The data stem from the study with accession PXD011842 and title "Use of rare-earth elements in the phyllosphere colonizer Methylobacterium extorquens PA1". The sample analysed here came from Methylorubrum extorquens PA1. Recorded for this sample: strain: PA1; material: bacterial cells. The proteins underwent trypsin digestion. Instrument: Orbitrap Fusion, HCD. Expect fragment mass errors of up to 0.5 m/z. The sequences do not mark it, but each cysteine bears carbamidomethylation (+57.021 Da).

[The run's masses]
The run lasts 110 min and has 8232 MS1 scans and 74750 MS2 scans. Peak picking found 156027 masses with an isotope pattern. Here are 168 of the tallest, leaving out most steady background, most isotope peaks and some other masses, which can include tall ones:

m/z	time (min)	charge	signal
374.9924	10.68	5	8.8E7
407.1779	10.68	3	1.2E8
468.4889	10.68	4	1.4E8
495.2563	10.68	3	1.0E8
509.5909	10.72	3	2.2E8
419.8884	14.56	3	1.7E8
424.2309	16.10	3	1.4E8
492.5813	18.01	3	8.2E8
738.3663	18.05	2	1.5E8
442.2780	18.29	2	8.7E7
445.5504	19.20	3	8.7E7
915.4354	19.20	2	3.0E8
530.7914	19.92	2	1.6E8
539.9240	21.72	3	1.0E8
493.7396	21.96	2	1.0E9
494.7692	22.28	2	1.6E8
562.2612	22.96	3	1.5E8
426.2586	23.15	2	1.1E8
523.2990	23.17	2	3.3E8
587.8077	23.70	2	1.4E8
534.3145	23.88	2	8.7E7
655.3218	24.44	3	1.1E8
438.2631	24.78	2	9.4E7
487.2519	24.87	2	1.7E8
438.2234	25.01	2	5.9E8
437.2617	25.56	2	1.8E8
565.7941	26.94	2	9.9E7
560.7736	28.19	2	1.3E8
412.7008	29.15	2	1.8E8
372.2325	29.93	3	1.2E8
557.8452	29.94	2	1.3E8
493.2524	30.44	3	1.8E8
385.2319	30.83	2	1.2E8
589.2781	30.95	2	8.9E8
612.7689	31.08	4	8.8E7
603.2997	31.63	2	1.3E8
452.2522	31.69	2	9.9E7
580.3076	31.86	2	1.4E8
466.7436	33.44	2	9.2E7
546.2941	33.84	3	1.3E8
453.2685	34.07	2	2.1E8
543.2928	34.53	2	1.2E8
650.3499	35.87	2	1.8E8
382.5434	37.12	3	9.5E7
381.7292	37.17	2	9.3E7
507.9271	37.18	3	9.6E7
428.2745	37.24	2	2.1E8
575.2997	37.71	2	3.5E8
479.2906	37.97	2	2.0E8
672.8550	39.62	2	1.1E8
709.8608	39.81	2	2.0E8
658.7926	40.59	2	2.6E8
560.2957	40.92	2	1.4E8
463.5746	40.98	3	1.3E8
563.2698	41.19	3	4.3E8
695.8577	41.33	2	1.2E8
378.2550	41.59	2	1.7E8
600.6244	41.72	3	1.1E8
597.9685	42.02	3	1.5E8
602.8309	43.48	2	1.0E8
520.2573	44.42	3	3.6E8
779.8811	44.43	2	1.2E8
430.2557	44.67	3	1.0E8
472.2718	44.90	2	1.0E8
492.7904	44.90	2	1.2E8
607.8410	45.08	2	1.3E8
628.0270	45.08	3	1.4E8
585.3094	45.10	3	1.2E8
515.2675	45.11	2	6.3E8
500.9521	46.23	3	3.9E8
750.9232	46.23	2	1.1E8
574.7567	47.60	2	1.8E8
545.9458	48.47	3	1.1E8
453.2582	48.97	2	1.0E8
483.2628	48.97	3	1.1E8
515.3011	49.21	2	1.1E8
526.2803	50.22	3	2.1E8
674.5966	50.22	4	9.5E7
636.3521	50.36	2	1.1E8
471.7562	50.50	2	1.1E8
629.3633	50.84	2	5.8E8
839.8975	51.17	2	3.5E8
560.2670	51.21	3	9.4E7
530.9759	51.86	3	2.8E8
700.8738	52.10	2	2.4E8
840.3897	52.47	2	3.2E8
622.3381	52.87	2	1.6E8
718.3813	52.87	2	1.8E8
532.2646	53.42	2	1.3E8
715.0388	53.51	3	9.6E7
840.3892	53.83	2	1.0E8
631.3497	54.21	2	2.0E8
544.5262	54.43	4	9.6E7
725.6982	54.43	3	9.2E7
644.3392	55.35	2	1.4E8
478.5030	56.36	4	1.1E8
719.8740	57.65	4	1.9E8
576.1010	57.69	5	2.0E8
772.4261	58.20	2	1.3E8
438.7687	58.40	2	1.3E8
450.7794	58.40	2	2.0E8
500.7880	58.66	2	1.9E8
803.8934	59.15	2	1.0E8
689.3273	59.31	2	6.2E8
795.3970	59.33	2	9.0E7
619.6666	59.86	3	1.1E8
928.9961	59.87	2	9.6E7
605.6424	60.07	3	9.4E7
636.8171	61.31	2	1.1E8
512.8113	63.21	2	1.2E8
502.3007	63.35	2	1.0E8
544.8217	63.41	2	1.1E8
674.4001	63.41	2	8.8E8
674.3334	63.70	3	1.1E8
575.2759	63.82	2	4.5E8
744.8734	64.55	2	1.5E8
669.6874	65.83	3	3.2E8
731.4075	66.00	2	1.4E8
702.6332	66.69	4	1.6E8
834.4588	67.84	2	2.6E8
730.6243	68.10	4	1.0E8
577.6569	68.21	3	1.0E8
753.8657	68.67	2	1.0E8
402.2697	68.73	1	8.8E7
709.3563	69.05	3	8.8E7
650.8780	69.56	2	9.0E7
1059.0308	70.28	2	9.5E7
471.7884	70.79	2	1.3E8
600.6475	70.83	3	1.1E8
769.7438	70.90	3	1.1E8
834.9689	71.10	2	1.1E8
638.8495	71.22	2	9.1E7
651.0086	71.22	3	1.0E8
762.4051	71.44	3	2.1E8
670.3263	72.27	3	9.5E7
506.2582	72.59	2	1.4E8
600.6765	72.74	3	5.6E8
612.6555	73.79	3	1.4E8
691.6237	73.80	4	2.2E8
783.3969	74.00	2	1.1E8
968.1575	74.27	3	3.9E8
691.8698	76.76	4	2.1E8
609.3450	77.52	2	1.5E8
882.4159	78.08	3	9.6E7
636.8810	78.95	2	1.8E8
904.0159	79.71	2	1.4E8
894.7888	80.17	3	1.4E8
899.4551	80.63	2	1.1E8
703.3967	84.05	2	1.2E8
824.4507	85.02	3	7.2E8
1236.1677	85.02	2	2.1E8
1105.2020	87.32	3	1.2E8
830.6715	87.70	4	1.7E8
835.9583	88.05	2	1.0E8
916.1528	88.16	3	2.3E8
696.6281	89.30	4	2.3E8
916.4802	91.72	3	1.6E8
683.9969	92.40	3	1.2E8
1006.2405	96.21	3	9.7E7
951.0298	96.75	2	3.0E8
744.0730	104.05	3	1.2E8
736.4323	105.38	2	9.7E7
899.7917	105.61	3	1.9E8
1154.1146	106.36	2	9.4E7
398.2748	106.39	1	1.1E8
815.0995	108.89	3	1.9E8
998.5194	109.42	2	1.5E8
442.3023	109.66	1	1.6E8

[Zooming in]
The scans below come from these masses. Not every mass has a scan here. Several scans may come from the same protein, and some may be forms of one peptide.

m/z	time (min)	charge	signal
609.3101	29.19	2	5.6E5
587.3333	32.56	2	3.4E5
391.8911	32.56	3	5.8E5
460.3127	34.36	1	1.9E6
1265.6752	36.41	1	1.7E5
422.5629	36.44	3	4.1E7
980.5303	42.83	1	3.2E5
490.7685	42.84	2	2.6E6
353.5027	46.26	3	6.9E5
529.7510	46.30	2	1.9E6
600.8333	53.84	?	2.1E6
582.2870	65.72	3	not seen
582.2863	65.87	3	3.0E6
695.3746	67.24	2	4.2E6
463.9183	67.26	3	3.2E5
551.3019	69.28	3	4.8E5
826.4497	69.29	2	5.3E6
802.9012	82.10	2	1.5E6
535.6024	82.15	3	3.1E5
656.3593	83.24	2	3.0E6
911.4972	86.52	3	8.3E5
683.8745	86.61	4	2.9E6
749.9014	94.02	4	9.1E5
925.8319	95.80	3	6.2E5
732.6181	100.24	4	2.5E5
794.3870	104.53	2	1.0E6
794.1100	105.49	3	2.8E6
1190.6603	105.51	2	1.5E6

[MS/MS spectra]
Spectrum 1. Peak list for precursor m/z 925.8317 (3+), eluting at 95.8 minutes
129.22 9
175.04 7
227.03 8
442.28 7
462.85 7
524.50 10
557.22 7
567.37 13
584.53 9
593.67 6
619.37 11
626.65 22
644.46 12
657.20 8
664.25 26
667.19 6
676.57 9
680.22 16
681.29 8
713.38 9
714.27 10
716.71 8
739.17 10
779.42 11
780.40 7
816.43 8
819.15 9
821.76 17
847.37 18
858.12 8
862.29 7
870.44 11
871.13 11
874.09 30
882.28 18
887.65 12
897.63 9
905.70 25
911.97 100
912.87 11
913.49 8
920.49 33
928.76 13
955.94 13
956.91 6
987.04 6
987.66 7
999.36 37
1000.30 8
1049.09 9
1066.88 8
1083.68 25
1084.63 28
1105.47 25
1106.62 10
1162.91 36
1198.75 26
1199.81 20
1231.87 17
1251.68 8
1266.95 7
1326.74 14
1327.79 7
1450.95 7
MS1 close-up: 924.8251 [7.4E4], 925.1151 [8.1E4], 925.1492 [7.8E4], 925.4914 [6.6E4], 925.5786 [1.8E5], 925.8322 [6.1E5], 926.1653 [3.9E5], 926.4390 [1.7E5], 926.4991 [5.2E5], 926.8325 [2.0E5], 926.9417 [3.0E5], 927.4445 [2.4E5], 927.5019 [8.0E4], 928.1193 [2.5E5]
Fragment ions:
175.04 → y_1
644.46 → y_5
887.65 → y_7
1083.68 → y_9
1198.75 → y_10
1326.74 → y_11
664.25 → y_11++
713.38 → y_12++
955.94 → y_18++
999.36 → y_19++
1105.47 → y_21++
1162.91 → y_22++
1266.95 → y_24++
874.09 → y_25+++
567.37 → b_5
680.22 → b_6
779.42 → b_7
1251.68 → b_13
626.65 → b_13++
847.37 → b_17++
1066.88 → b_21++
442.28 → y_3-H2O
716.71 → b_15-H2O++
129.22 → a_1
870.44 → y_16++ or y_7-NH3
681.29 → b_6 M+1
780.40 → b_7 M+1
1199.81 → y_10 M+1
1327.79 → y_11 M+1
Possible sequences:
1) [+43.0058]-LSAHDLVSGISGAVVKDPVQDAIVWR, probability 0.65
2) anything else, probability 0.35
Protein: ATPase (BK022_25865, A0A1S1NZU5, Methylorubrum extorquens), if the peptide is right

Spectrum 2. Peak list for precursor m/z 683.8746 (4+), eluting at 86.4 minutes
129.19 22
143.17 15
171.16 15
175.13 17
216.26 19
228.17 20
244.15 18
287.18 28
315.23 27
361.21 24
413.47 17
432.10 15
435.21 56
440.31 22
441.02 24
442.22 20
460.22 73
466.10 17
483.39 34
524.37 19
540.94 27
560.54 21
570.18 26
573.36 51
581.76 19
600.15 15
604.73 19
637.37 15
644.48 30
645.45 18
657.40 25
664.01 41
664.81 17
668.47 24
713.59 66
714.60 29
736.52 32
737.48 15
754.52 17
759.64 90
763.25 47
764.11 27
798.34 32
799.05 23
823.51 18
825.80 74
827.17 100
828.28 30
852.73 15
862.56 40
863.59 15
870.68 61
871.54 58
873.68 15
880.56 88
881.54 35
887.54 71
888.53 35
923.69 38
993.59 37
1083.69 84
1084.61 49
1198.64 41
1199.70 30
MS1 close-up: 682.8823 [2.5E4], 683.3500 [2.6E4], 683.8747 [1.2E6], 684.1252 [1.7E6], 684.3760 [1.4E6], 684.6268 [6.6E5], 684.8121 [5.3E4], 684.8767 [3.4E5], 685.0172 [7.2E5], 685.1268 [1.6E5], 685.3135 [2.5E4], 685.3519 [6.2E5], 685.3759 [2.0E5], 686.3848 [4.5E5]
Fragment ions:
175.13 → y_1
361.21 → y_2
460.22 → y_3
573.36 → y_4
287.18 → y_4++
644.48 → y_5
887.54 → y_7
1083.69 → y_9
1198.64 → y_10
600.15 → y_10++
664.01 → y_11++
713.59 → y_12++
763.25 → y_13++
798.34 → y_14++
827.17 → y_15++
870.68 → y_16++
524.37 → b_5
637.37 → b_6
736.52 → b_7
823.51 → b_8
880.56 → b_9
441.02 → b_9++
993.59 → b_10
540.94 → b_11++
825.80 → b_17++
923.69 → b_19++
862.56 → b_9-H2O
244.15 → a_3
737.48 → b_7 M+1
863.59 → b_9-H2O M+1
881.54 → b_9 M+1
888.53 → y_7 M+1
1084.61 → y_9 M+1
1199.70 → y_10 M+1
Possible sequences:
1) LSAHDLVSGISGAVVKDPVQDAIVWR, probability 0.99
Protein: ATPase (BK022_25865, A0A1S1NZU5, Methylorubrum extorquens)

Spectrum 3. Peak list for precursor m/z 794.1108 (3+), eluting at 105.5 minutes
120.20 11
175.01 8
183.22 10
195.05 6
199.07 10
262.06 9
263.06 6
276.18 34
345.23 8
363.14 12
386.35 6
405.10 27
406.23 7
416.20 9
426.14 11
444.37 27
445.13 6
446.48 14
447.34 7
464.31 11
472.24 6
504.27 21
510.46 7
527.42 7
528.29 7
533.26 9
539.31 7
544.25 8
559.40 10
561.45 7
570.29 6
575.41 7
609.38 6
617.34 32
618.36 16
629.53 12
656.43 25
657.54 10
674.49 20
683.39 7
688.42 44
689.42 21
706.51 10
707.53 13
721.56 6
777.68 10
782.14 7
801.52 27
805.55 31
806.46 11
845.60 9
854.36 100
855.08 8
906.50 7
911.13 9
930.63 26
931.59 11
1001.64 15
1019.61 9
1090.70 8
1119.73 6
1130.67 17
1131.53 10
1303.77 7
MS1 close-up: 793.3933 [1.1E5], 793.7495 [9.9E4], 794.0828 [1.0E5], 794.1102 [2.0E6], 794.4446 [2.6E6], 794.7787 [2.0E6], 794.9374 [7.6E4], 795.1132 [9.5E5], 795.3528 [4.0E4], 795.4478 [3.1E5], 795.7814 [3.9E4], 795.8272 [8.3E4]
Fragment ions:
175.01 → y_1
276.18 → y_2
405.10 → y_3
504.27 → y_4
617.34 → y_5
688.42 → y_6
801.52 → y_7
930.63 → y_8
1001.64 → y_9
1130.67 → y_10
805.55 → y_15++
854.36 → y_16++
262.06 → b_2
363.14 → b_3
561.45 → b_5
674.49 → b_6
386.35 → b_7++
544.25 → b_5-NH3
656.43 → b_6-H2O
1019.61 → b_10-NH3
1119.73 → b_11-H2O
406.23 → y_3 M+1
618.36 → y_5 M+1
657.54 → b_6-H2O M+1
689.42 → y_6 M+1
931.59 → y_8 M+1
1131.53 → y_10 M+1
Possible sequences:
1) FNTVVLPPPATIEAEIAIVETR, probability 0.99
Protein: ATPase (BK022_25865, A0A1S1NZU5, Methylorubrum extorquens)

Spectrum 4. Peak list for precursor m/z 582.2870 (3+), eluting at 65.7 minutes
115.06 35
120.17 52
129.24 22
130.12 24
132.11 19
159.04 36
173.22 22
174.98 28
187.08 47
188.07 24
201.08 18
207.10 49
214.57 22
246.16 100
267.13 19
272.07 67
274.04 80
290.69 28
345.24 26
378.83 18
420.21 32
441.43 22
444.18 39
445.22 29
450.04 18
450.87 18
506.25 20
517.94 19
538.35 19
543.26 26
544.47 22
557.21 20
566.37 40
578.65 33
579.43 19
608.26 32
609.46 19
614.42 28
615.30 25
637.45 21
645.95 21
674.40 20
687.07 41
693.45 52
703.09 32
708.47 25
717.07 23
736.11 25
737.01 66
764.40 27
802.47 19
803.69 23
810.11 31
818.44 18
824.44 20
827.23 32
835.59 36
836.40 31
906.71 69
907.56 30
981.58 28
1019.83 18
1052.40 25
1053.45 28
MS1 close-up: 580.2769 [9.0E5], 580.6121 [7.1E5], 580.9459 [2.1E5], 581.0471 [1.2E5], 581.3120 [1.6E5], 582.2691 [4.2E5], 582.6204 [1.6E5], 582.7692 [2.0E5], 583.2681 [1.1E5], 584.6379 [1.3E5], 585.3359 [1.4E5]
Fragment ions:
174.98 → y_1
420.21 → y_4
290.69 → y_5++
693.45 → y_6
764.40 → y_7
835.59 → y_8
906.71 → y_9
578.65 → y_11++
687.07 → y_13++
274.04 → b_2
981.58 → b_9
708.47 → b_6-H2O
517.94 → b_10-H2O++
246.16 → a_2
345.24 → a_3 or y_3-H2O
159.04 → W immonium
907.56 → y_9 M+1
Possible sequences:
1) SWVSEHLAAAICGTSR, probability 0.99
Protein: ATPase (BK022_25865, A0A1S1NZU5, Methylorubrum extorquens)

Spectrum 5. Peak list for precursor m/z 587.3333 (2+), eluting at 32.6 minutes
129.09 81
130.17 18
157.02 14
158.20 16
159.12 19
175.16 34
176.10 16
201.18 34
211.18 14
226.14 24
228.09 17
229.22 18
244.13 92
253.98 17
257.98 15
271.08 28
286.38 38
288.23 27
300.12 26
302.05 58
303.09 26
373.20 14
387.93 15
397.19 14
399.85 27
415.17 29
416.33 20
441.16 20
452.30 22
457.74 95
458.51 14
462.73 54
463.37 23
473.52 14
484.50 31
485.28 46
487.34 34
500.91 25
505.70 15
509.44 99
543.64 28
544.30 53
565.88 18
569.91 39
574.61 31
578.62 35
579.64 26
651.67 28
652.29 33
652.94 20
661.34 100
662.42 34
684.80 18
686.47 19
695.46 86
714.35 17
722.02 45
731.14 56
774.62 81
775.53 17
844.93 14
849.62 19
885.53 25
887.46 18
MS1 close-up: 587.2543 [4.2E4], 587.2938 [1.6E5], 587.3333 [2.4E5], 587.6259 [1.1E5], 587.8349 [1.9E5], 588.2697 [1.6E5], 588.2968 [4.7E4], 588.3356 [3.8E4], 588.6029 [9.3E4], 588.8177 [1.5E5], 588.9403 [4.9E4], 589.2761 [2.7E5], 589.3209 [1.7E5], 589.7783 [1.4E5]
Fragment ions:
175.16 → y_1
487.34 → y_4
574.61 → y_5
661.34 → y_6
774.62 → y_7
387.93 → y_7++
452.30 → y_8++
509.44 → y_9++
157.02 → b_2
271.08 → b_3
158.20 → y_1-NH3
885.53 → y_8-H2O
129.09 → a_2
578.62 → p-H2O++
662.42 → y_6 M+1
775.53 → y_7 M+1
Possible sequences:
1) GVNELSSALKR, probability 0.99
Protein: ATPase (BK022_25865, A0A1S1NZU5, Methylorubrum extorquens)

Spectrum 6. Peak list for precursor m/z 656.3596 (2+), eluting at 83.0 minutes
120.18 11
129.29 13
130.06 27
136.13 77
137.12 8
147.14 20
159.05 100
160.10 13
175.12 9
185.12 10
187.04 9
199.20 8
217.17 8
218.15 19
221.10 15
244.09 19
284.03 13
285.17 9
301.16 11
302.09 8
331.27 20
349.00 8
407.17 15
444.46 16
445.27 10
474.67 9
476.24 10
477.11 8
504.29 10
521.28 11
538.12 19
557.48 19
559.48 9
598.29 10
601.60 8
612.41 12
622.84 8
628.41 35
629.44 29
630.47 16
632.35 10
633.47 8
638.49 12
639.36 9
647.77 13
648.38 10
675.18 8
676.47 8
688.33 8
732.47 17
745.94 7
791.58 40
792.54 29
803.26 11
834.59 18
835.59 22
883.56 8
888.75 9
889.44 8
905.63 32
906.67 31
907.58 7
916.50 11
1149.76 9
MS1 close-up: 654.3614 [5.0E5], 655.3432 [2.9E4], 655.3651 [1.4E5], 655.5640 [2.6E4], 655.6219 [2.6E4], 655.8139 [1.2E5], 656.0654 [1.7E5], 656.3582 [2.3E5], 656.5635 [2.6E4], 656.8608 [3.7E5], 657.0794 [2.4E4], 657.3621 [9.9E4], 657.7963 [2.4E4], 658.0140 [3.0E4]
Fragment ions:
147.14 → y_1
218.15 → y_2
331.27 → y_3
444.46 → y_4
557.48 → y_5
628.41 → y_6
791.58 → y_7
905.63 → y_8
221.10 → b_2
407.17 → b_3
521.28 → b_4
504.29 → b_4-NH3
159.05 → W immonium
Possible sequences:
1) YGWNYALLLAK, probability 0.99
Protein: ATPase (BK022_25865, A0A1S1NZU5, Methylorubrum extorquens)

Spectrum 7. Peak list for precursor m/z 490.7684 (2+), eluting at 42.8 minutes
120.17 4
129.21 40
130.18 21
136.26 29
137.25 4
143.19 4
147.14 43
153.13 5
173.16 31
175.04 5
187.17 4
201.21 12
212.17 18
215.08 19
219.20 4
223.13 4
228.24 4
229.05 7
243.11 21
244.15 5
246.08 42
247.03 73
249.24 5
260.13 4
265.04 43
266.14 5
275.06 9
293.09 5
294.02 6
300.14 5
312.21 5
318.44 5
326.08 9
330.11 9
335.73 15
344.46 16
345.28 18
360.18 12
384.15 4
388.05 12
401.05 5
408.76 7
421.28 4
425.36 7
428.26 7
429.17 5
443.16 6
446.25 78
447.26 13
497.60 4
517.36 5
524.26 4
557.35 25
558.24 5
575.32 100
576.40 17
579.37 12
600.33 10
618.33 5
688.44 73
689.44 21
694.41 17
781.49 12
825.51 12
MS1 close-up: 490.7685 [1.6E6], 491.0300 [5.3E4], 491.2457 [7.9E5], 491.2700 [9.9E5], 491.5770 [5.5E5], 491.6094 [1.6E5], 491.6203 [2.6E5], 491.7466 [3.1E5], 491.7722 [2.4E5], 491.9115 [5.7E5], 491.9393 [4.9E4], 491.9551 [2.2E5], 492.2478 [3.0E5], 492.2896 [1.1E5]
Fragment ions:
147.14 → y_1
246.08 → y_2
345.28 → y_3
446.25 → y_4
575.32 → y_5
688.44 → y_6
293.09 → b_2
228.24 → y_2-H2O
428.26 → y_4-H2O
557.35 → y_5-H2O
335.73 → y_6-H2O++
275.06 → b_2-H2O
517.36 → b_4-H2O
618.33 → b_5-H2O
265.04 → a_2
447.26 → y_4 M+1
576.40 → y_5 M+1
689.44 → y_6 M+1
Possible sequences:
1) EYLETVVK, probability 0.99
Protein: ATPase (BK022_25865, A0A1S1NZU5, Methylorubrum extorquens)

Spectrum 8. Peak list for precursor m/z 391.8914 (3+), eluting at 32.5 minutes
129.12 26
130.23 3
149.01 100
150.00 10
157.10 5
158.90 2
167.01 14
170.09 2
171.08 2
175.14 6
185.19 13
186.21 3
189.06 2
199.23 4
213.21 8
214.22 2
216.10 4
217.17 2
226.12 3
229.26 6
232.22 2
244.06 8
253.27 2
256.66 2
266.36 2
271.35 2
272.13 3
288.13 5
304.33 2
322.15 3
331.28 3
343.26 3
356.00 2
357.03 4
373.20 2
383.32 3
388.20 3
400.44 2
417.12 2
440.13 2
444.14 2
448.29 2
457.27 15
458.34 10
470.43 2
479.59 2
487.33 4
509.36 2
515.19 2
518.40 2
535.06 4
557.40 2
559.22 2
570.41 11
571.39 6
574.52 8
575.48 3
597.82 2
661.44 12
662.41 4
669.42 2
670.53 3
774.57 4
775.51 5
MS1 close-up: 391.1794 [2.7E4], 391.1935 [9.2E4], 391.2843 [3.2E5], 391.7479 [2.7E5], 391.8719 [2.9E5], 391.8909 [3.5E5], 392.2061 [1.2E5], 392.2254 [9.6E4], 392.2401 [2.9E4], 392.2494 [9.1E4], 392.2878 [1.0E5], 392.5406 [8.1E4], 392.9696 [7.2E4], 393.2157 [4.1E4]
Same neutral mass as scan 5, in a different charge state and at about the same time. Recurring here: scan 5's y_1, y_4, y_5, y_6, y_7 and y_9++.
Fragment ions:
175.14 → y_1
487.33 → y_4
574.52 → y_5
661.44 → y_6
331.28 → y_6++
774.57 → y_7
509.36 → y_9++
129.12 → a_2
575.48 → y_5 M+1
662.41 → y_6 M+1
Possible sequences:
1) GVNELSSALKR, probability 0.99
Protein: ATPase (BK022_25865, A0A1S1NZU5, Methylorubrum extorquens)

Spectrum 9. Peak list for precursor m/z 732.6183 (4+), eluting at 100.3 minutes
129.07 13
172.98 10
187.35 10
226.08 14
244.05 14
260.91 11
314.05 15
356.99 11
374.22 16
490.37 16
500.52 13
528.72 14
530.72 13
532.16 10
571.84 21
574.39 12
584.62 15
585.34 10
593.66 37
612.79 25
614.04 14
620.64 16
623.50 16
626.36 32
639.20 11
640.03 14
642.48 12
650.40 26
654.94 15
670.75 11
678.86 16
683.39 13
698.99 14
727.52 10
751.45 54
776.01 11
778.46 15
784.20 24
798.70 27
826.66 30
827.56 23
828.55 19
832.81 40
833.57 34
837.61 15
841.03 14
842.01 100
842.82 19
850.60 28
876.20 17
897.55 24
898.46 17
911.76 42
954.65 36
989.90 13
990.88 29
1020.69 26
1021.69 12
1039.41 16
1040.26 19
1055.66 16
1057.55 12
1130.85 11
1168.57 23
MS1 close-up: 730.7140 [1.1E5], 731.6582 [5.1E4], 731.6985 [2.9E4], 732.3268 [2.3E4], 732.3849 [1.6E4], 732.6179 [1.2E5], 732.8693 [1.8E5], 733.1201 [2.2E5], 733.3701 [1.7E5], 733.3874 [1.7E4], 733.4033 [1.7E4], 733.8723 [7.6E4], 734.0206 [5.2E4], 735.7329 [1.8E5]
Fragment ions:
374.22 → y_4
650.40 → y_6
751.45 → y_7
850.60 → y_8
1020.69 → y_10
623.50 → y_12++
798.70 → b_13++
842.01 → b_14++
954.65 → b_16++
989.90 → b_17++
832.81 → y_22+++ or b_14-H2O++
1021.69 → y_10 M+1
Possible sequences:
1) DSDDRPRPPNWQMSPQAVVTYLLGGK, probability 0.99
Protein: ATPase (BK022_25865, A0A1S1NZU5, Methylorubrum extorquens)

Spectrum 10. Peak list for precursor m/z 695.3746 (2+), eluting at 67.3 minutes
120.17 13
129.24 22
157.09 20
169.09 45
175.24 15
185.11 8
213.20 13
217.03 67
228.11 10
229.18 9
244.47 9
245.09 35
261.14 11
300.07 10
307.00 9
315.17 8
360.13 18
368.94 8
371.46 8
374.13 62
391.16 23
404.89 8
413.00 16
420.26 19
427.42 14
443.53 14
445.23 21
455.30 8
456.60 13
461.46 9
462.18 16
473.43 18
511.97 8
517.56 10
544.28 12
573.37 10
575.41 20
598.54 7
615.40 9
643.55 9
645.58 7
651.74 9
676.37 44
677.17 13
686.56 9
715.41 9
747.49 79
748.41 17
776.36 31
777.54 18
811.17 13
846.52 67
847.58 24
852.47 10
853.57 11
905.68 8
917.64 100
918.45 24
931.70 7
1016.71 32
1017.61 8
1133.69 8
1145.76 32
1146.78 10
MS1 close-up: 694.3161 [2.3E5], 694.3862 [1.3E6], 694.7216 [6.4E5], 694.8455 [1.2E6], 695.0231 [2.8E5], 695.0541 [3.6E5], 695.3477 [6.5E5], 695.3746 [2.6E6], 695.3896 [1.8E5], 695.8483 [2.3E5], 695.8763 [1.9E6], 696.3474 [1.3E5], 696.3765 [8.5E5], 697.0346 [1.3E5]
Fragment ions:
175.24 → y_1
391.16 → y_3
462.18 → y_4
575.41 → y_5
676.37 → y_6
747.49 → y_7
846.52 → y_8
917.64 → y_9
1016.71 → y_10
1145.76 → y_11
573.37 → y_11++
245.09 → b_2
374.13 → b_3
473.43 → b_4
544.28 → b_5
643.55 → b_6
157.09 → y_1-H2O
455.30 → b_4-H2O
217.03 → a_2
445.23 → a_4 or y_4-NH3
686.56 → p-H2O++
748.41 → y_7 M+1
847.58 → y_8 M+1
918.45 → y_9 M+1
1017.61 → y_10 M+1
1146.78 → y_11 M+1
Possible sequences:
1) LMEVAVATLATDR, probability 0.99
Protein: ATPase (BK022_25865, A0A1S1NZU5, Methylorubrum extorquens)

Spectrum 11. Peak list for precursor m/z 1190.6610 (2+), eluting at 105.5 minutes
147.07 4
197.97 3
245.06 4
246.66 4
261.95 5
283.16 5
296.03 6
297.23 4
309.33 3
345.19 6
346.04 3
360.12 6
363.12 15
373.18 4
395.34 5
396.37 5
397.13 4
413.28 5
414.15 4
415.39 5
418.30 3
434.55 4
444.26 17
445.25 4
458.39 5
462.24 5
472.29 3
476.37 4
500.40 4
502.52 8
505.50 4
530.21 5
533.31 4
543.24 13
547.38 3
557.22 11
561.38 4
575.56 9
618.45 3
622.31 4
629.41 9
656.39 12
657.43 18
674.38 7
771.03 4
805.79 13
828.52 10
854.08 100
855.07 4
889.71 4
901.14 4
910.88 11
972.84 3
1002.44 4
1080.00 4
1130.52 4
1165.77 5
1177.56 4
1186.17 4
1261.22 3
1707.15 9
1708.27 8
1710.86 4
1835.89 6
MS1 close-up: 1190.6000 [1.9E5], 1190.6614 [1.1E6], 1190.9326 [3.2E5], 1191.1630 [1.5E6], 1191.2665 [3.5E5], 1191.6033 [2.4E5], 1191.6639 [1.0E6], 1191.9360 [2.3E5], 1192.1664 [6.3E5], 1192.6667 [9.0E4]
The same neutral mass as scan 3, at another charge and at about the same time. The peaks in common include that scan's b_3, b_5, b_6, y_10, y_15++ and y_16++.
Fragment ions:
1130.52 → y_10
622.31 → y_11++
805.79 → y_15++
854.08 → y_16++
910.88 → y_17++
363.12 → b_3
462.24 → b_4
561.38 → b_5
674.38 → b_6
245.06 → b_2-NH3
345.19 → b_3-H2O
444.26 → b_4-H2O
543.24 → b_5-H2O
656.39 → b_6-H2O
657.43 → b_6-NH3
533.31 → a_5
Possible sequences:
1) FNTVVLPPPATIEAEIAIVETR, probability 0.90
Protein: ATPase (BK022_25865, A0A1S1NZU5, Methylorubrum extorquens)

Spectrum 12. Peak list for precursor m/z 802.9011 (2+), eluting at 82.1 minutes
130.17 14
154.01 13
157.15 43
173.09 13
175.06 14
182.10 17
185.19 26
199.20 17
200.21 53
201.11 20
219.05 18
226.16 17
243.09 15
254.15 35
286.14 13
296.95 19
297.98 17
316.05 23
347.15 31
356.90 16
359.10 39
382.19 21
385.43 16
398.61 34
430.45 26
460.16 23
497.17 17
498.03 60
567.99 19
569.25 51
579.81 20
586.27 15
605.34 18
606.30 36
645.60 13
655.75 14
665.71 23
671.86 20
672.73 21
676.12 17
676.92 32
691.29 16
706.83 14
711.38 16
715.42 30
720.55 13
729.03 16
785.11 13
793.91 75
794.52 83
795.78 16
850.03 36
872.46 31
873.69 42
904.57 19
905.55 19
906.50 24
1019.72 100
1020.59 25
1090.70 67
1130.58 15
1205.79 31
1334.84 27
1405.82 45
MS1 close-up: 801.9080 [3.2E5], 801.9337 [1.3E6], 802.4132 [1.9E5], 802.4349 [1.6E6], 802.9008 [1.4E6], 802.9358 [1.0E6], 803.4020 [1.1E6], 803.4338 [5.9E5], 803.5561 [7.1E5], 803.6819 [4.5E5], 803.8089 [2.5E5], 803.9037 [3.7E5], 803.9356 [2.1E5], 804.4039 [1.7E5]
Fragment ions:
175.06 → y_1
359.10 → y_3
430.45 → y_4
672.73 → y_6
872.46 → y_8
1019.72 → y_9
1090.70 → y_10
1205.79 → y_11
1334.84 → y_12
1405.82 → y_13
200.21 → b_2
586.27 → b_6
157.15 → y_1-H2O
182.10 → b_2-H2O
254.15 → b_3-NH3
382.19 → b_4-H2O
497.17 → b_5-H2O
569.25 → b_6-NH3
715.42 → b_7-H2O
243.09 → a_3
793.91 → p-H2O++
1020.59 → y_9 M+1
Possible sequences:
1) QAAEDAFAEEIAALR, probability 0.99
Protein: ATPase (BK022_25865, A0A1S1NZU5, Methylorubrum extorquens)

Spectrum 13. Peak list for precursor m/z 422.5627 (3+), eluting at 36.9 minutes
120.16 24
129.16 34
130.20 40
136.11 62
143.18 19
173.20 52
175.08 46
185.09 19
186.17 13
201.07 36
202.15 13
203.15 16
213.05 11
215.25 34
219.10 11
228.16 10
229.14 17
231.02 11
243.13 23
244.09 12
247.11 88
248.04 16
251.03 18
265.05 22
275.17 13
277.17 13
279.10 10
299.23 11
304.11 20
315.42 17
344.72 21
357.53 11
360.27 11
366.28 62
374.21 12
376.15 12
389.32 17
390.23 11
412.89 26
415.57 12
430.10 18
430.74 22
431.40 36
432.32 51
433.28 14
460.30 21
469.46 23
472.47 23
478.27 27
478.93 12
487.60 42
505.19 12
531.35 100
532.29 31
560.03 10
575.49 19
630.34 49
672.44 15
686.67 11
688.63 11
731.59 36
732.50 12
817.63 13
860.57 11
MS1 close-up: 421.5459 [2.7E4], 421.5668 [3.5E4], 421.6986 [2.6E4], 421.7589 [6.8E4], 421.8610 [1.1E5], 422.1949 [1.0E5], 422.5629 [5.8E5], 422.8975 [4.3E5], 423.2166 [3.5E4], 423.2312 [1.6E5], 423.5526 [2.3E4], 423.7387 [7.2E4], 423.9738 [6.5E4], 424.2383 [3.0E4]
Against scan 7, this peptide measures about 285.14 Da heavier. Moved by the same mass: scan 7's y_1 to 432.32 (y_3 here), y_2 to 531.35 (y_4 here), y_3 to 630.34 (y_5 here), y_4 to 731.59 (y_6 here), y_5 to 860.57 (y_7 here).
Fragment ions:
175.08 → y_1
304.11 → y_2
432.32 → y_3
531.35 → y_4
630.34 → y_5
731.59 → y_6
366.28 → y_6++
860.57 → y_7
430.74 → y_7++
487.60 → y_8++
275.17 → b_2-H2O
265.05 → a_2
136.11 → Y immonium
433.28 → y_3 M+1
532.29 → y_4 M+1
732.50 → y_6 M+1
Possible sequences:
1) EYLETVVKER, probability 0.99
Protein: ATPase (BK022_25865, A0A1S1NZU5, Methylorubrum extorquens)

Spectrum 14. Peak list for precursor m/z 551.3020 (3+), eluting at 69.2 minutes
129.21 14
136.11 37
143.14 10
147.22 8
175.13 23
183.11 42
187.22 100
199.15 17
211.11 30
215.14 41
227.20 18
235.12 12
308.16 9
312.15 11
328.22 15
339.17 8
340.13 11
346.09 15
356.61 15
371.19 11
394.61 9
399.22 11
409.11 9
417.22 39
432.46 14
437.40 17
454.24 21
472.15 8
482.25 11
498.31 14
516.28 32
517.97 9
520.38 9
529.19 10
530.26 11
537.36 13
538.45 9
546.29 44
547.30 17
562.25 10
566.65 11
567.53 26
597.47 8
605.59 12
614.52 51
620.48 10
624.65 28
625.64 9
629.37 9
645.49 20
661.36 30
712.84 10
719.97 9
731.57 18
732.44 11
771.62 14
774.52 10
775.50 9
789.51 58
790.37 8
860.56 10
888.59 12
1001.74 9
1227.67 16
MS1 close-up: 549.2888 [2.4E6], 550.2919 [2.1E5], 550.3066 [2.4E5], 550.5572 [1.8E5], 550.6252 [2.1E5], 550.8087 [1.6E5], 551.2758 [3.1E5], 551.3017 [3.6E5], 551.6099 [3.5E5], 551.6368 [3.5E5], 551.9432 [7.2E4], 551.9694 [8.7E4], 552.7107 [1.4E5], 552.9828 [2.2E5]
Fragment ions:
147.22 → y_1
346.09 → y_3
417.22 → y_4
516.28 → y_5
774.52 → y_7
1227.67 → y_11
614.52 → y_11++
215.14 → b_2
312.15 → b_3
328.22 → y_3-H2O
399.22 → y_4-H2O
498.31 → y_5-H2O
187.22 → a_2
Possible sequences:
1) TLPIPELNEEVAAQK, probability 0.99
Protein: ATPase (BK022_25865, A0A1S1NZU5, Methylorubrum extorquens)

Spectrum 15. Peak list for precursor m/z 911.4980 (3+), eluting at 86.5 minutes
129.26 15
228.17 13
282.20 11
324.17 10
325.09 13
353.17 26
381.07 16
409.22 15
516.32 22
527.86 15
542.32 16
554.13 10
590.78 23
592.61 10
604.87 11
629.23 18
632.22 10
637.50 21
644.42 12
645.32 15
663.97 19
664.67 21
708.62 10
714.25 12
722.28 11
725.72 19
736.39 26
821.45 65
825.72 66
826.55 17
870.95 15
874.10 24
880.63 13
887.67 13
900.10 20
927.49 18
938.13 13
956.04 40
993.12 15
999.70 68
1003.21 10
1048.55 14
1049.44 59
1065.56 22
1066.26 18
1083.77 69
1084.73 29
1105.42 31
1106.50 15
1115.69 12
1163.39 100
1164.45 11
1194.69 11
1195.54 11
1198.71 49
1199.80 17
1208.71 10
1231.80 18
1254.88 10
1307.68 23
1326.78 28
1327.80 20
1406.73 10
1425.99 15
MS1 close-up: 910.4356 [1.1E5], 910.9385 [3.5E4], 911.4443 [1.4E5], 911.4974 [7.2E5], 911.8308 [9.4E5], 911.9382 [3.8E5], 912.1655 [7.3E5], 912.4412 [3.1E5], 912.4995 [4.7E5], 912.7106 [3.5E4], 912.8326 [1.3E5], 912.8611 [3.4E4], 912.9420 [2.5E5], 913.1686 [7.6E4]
Same neutral mass as scan 2, at another charge and at about the same time. Recurring here: that scan's b_9, b_17++, y_5, y_7, y_9, y_10, y_11++ and y_16++.
Fragment ions:
644.42 → y_5
887.67 → y_7
1083.77 → y_9
542.32 → y_9++
1198.71 → y_10
1326.78 → y_11
663.97 → y_11++
1425.99 → y_12
870.95 → y_16++
927.49 → y_17++
1048.55 → y_20++
1105.42 → y_21++
821.45 → y_23+++
409.22 → b_4
736.39 → b_7
880.63 → b_9
1208.71 → b_13
604.87 → b_13++
1307.68 → b_14
1406.73 → b_15
825.72 → b_17++
1065.56 → y_9-H2O
637.50 → b_6 or y_18+++
874.10 → b_18++ or y_25+++
1084.73 → y_9 M+1
1199.80 → y_10 M+1
1327.80 → y_11 M+1
Possible sequences:
1) LSAHDLVSGISGAVVKDPVQDAIVWR, probability 0.99
Protein: ATPase (BK022_25865, A0A1S1NZU5, Methylorubrum extorquens)

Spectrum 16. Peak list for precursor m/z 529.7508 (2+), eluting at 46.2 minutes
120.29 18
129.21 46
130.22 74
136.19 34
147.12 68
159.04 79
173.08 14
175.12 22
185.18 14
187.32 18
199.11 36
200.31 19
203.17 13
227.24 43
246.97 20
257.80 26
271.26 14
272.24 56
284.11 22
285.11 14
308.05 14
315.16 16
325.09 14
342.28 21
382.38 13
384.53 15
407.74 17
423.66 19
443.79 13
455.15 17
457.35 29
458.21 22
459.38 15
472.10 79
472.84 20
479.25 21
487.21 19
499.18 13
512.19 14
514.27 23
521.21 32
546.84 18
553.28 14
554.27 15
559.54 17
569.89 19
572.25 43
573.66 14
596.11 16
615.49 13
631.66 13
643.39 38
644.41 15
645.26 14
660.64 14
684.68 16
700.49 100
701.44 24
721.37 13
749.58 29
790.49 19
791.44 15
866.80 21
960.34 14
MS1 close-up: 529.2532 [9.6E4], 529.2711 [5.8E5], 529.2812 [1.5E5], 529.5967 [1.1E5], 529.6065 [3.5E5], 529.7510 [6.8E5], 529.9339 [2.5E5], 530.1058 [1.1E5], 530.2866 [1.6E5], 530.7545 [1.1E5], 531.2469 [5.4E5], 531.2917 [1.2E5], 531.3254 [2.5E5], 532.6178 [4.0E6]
Fragment ions:
147.12 → y_1
457.35 → y_3
572.25 → y_4
700.49 → y_5
443.79 → y_6++
173.08 → b_2
487.21 → b_4
749.58 → b_6
129.21 → y_1-H2O
521.21 → p-H2O++
120.29 → F immonium
136.19 → Y immonium
159.04 → W immonium
701.44 → y_5 M+1
Possible sequences:
1) DGWKDFYK, probability 0.98
Protein: ATPase (BK022_25865, A0A1S1NZU5, Methylorubrum extorquens)

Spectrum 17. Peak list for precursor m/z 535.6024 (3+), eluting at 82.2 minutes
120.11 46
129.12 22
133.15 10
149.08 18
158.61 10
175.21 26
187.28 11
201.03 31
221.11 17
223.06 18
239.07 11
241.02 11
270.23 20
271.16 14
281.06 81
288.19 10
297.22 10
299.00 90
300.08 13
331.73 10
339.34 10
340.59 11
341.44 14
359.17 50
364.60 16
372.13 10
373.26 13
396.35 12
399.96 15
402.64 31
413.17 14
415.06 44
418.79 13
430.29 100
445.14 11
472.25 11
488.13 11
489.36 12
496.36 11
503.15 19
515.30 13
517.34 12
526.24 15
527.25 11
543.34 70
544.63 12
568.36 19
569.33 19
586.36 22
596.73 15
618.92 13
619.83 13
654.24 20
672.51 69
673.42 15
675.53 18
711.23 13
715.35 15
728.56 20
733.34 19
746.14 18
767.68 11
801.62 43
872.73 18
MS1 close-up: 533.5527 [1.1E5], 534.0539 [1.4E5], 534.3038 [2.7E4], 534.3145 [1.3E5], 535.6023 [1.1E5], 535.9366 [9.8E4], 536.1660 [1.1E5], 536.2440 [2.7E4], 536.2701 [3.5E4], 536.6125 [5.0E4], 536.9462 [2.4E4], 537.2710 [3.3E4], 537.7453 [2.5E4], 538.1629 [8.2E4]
Same neutral mass as scan 12, at another charge and at about the same time. The peaks in common include that scan's b_6, y_1, y_3, y_4, y_6 and y_8.
Fragment ions:
175.21 → y_1
288.19 → y_2
359.17 → y_3
430.29 → y_4
543.34 → y_5
672.51 → y_6
801.62 → y_7
872.73 → y_8
515.30 → b_5
586.36 → b_6
733.34 → b_7
402.64 → b_8++
270.23 → y_2-H2O
568.36 → b_6-H2O
120.11 → F immonium
673.42 → y_6 M+1
Possible sequences:
1) QAAEDAFAEEIAALR, probability 0.99
Protein: ATPase (BK022_25865, A0A1S1NZU5, Methylorubrum extorquens)

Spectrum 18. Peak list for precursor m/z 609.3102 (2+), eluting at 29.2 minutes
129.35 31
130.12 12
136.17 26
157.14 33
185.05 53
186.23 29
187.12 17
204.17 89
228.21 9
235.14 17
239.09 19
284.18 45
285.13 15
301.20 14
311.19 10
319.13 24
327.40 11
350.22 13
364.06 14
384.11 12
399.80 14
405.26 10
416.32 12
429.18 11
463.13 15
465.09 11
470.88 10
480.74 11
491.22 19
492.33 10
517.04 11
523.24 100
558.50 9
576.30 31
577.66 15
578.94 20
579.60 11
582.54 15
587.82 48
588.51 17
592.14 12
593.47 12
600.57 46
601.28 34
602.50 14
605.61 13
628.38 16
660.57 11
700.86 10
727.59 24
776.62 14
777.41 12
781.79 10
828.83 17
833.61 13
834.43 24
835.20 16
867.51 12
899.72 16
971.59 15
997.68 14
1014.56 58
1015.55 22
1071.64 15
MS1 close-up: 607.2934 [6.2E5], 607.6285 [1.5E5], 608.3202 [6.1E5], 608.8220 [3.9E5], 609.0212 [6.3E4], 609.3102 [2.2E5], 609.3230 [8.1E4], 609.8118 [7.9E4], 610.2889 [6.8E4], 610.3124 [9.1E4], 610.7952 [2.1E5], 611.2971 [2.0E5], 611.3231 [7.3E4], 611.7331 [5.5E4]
Fragment ions:
204.17 → y_2
319.13 → y_3
491.22 → y_5
776.62 → y_8
523.24 → y_10++
628.38 → b_5
727.59 → b_6
1014.56 → b_9
1071.64 → b_10
129.35 → y_1-H2O
301.20 → y_3-H2O
600.57 → p-H2O++
601.28 → p-NH3++
1015.55 → b_9 M+1
Possible sequences:
1) [+43.0058]-ELREGVTADGK, probability 0.65
2) anything else, probability 0.35
Protein: ATPase (BK022_25865, A0A1S1NZU5, Methylorubrum extorquens), if the peptide is right

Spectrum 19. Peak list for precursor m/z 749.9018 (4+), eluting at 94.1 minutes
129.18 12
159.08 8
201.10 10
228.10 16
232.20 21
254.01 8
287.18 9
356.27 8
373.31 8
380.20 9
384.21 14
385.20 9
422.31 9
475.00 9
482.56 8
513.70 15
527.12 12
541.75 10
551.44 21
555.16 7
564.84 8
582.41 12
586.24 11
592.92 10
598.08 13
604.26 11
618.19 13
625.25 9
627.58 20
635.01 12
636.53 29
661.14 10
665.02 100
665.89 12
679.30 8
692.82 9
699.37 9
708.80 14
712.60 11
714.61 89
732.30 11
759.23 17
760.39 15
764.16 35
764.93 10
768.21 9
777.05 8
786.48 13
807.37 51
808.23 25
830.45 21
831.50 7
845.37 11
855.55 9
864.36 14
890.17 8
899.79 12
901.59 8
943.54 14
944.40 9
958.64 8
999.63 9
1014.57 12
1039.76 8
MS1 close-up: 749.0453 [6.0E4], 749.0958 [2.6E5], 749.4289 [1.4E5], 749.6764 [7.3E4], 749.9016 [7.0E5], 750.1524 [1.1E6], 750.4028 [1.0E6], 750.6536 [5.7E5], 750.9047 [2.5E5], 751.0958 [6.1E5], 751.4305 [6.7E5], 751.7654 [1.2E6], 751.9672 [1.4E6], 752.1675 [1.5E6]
Fragment ions:
232.20 → y_2
551.44 → y_5
380.20 → y_7++
830.45 → y_8
943.54 → y_9
1014.57 → y_10
592.92 → y_12++
665.02 → y_14++
714.61 → y_15++
764.16 → y_16++
807.37 → y_17++
864.36 → y_18++
899.79 → y_19++
356.27 → b_3
999.63 → b_10 or y_21++
831.50 → y_8 M+1
944.40 → y_9 M+1
Possible sequences:
1) VKQPSGTLSTAEAISVVGSGLALAAHFGDGR, probability 0.99
Protein: ATPase (BK022_25865, A0A1S1NZU5, Methylorubrum extorquens)

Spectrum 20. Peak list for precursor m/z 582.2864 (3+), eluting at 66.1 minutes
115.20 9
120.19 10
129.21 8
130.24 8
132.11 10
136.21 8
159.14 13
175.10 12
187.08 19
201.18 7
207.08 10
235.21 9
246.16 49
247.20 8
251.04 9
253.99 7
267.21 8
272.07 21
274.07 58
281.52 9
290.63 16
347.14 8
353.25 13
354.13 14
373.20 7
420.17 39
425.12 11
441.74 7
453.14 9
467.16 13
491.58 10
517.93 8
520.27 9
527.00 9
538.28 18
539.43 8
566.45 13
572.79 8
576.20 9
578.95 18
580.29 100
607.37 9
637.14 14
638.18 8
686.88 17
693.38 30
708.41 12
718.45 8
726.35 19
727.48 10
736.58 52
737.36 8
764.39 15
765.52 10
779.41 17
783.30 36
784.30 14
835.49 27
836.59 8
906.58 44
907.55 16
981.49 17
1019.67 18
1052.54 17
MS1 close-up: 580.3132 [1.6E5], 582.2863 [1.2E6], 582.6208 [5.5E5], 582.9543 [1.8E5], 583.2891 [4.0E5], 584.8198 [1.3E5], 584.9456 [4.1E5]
Same precursor as scan 4 and at about the same time. Shared peaks include scan 4's y_4, y_5++, y_6, y_7, y_8, y_9, y_11++ and y_13++.
Fragment ions:
175.10 → y_1
420.17 → y_4
580.29 → y_5
290.63 → y_5++
693.38 → y_6
764.39 → y_7
835.49 → y_8
906.58 → y_9
1019.67 → y_10
578.95 → y_11++
686.88 → y_13++
736.58 → y_14++
274.07 → b_2
373.20 → b_3
726.35 → b_6
981.49 → b_9
1052.54 → b_10
527.00 → b_10++
708.41 → b_6-H2O
517.93 → b_10-H2O++
246.16 → a_2
491.58 → b_9++ or y_14+++
159.14 → W immonium
727.48 → b_6 M+1
765.52 → y_7 M+1
836.59 → y_8 M+1
907.55 → y_9 M+1
Possible sequences:
1) SWVSEHLAAAICGTSR, probability 0.99
Protein: ATPase (BK022_25865, A0A1S1NZU5, Methylorubrum extorquens)

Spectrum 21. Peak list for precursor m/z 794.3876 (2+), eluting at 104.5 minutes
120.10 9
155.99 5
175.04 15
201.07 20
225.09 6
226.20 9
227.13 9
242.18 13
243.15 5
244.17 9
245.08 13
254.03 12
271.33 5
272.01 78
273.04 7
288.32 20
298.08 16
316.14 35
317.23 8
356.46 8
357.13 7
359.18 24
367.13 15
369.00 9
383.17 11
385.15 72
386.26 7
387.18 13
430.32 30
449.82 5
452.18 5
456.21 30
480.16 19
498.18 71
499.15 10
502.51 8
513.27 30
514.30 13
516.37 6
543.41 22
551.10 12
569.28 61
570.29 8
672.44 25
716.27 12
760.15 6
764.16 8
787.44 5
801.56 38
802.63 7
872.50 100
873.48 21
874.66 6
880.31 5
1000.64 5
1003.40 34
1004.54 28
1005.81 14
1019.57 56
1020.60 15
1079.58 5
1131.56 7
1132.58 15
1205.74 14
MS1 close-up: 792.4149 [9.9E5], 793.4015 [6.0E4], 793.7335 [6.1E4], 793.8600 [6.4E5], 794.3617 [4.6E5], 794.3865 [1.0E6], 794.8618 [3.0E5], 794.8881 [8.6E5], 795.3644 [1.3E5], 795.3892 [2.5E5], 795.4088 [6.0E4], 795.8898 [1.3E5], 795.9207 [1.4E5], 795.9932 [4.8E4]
Against scan 17, the neutral mass is about 17.02 Da lighter. Shared peaks include scan 17's y_1, y_2, y_3, y_4, y_5, y_6, y_7 and y_8. Shifted by that mass: scan 17's b_5 to 498.18, b_6 to 569.28, b_7 to 716.27.
Fragment ions:
175.04 → y_1
288.32 → y_2
359.18 → y_3
430.32 → y_4
543.41 → y_5
672.44 → y_6
801.56 → y_7
872.50 → y_8
1019.57 → y_9
1205.74 → y_11
254.03 → b_3
383.17 → b_4
498.18 → b_5
569.28 → b_6
716.27 → b_7
787.44 → b_8
271.33 → y_2-NH3
480.16 → b_5-H2O
551.10 → b_6-H2O
226.20 → a_3
120.10 → F immonium
499.15 → b_5 M+1
570.29 → b_6 M+1
802.63 → y_7 M+1
873.48 → y_8 M+1
1020.60 → y_9 M+1
Possible sequences:
1) [-17.0265]-QAAEDAFAEEIAALR, probability 0.99
Protein: ATPase (BK022_25865, A0A1S1NZU5, Methylorubrum extorquens)

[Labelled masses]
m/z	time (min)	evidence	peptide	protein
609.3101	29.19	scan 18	[+43.0058]-ELREGVTADGK (uncertain)	ATPase (A0A1S1NZU5), if the peptide is right
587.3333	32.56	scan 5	GVNELSSALKR	ATPase (A0A1S1NZU5)
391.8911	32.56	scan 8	GVNELSSALKR	ATPase (A0A1S1NZU5)
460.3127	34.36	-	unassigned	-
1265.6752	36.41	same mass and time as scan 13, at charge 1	EYLETVVKER	ATPase (A0A1S1NZU5)
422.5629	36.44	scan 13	EYLETVVKER	ATPase (A0A1S1NZU5)
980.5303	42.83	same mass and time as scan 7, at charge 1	EYLETVVK	ATPase (A0A1S1NZU5)
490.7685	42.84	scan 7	EYLETVVK	ATPase (A0A1S1NZU5)
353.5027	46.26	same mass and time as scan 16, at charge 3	DGWKDFYK	ATPase (A0A1S1NZU5)
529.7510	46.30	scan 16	DGWKDFYK	ATPase (A0A1S1NZU5)
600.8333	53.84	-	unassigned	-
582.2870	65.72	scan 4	SWVSEHLAAAICGTSR	ATPase (A0A1S1NZU5)
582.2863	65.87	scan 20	SWVSEHLAAAICGTSR	ATPase (A0A1S1NZU5)
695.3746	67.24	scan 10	LMEVAVATLATDR	ATPase (A0A1S1NZU5)
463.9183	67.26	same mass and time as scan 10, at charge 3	LMEVAVATLATDR	ATPase (A0A1S1NZU5)
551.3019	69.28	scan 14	TLPIPELNEEVAAQK	ATPase (A0A1S1NZU5)
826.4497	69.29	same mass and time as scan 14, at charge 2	TLPIPELNEEVAAQK	ATPase (A0A1S1NZU5)
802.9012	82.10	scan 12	QAAEDAFAEEIAALR	ATPase (A0A1S1NZU5)
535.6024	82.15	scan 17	QAAEDAFAEEIAALR	ATPase (A0A1S1NZU5)
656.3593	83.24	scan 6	YGWNYALLLAK	ATPase (A0A1S1NZU5)
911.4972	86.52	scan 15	LSAHDLVSGISGAVVKDPVQDAIVWR	ATPase (A0A1S1NZU5)
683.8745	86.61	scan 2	LSAHDLVSGISGAVVKDPVQDAIVWR	ATPase (A0A1S1NZU5)
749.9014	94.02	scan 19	VKQPSGTLSTAEAISVVGSGLALAAHFGDGR	ATPase (A0A1S1NZU5)
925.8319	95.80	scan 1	[+43.0058]-LSAHDLVSGISGAVVKDPVQDAIVWR (uncertain)	ATPase (A0A1S1NZU5), if the peptide is right
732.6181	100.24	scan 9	DSDDRPRPPNWQMSPQAVVTYLLGGK	ATPase (A0A1S1NZU5)
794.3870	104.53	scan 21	[-17.0265]-QAAEDAFAEEIAALR	ATPase (A0A1S1NZU5)
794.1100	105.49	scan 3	FNTVVLPPPATIEAEIAIVETR	ATPase (A0A1S1NZU5)
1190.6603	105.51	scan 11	FNTVVLPPPATIEAEIAIVETR	ATPase (A0A1S1NZU5)

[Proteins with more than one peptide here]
- Scans 2, 3, 4, 5, 6, 7, 8, 9, 10, 11, 12, 13, 14, 15, 16, 17, 19, 20 and 21: 13 peptides of ATPase (BK022_25865, A0A1S1NZU5, Methylorubrum extorquens). These scans cover residues 14-54, 71-83, 96-111, 127-137, 183-197, 211-221, 223-244 and 286-360 of its 366 residues. Scans 1 and 18 may belong here too.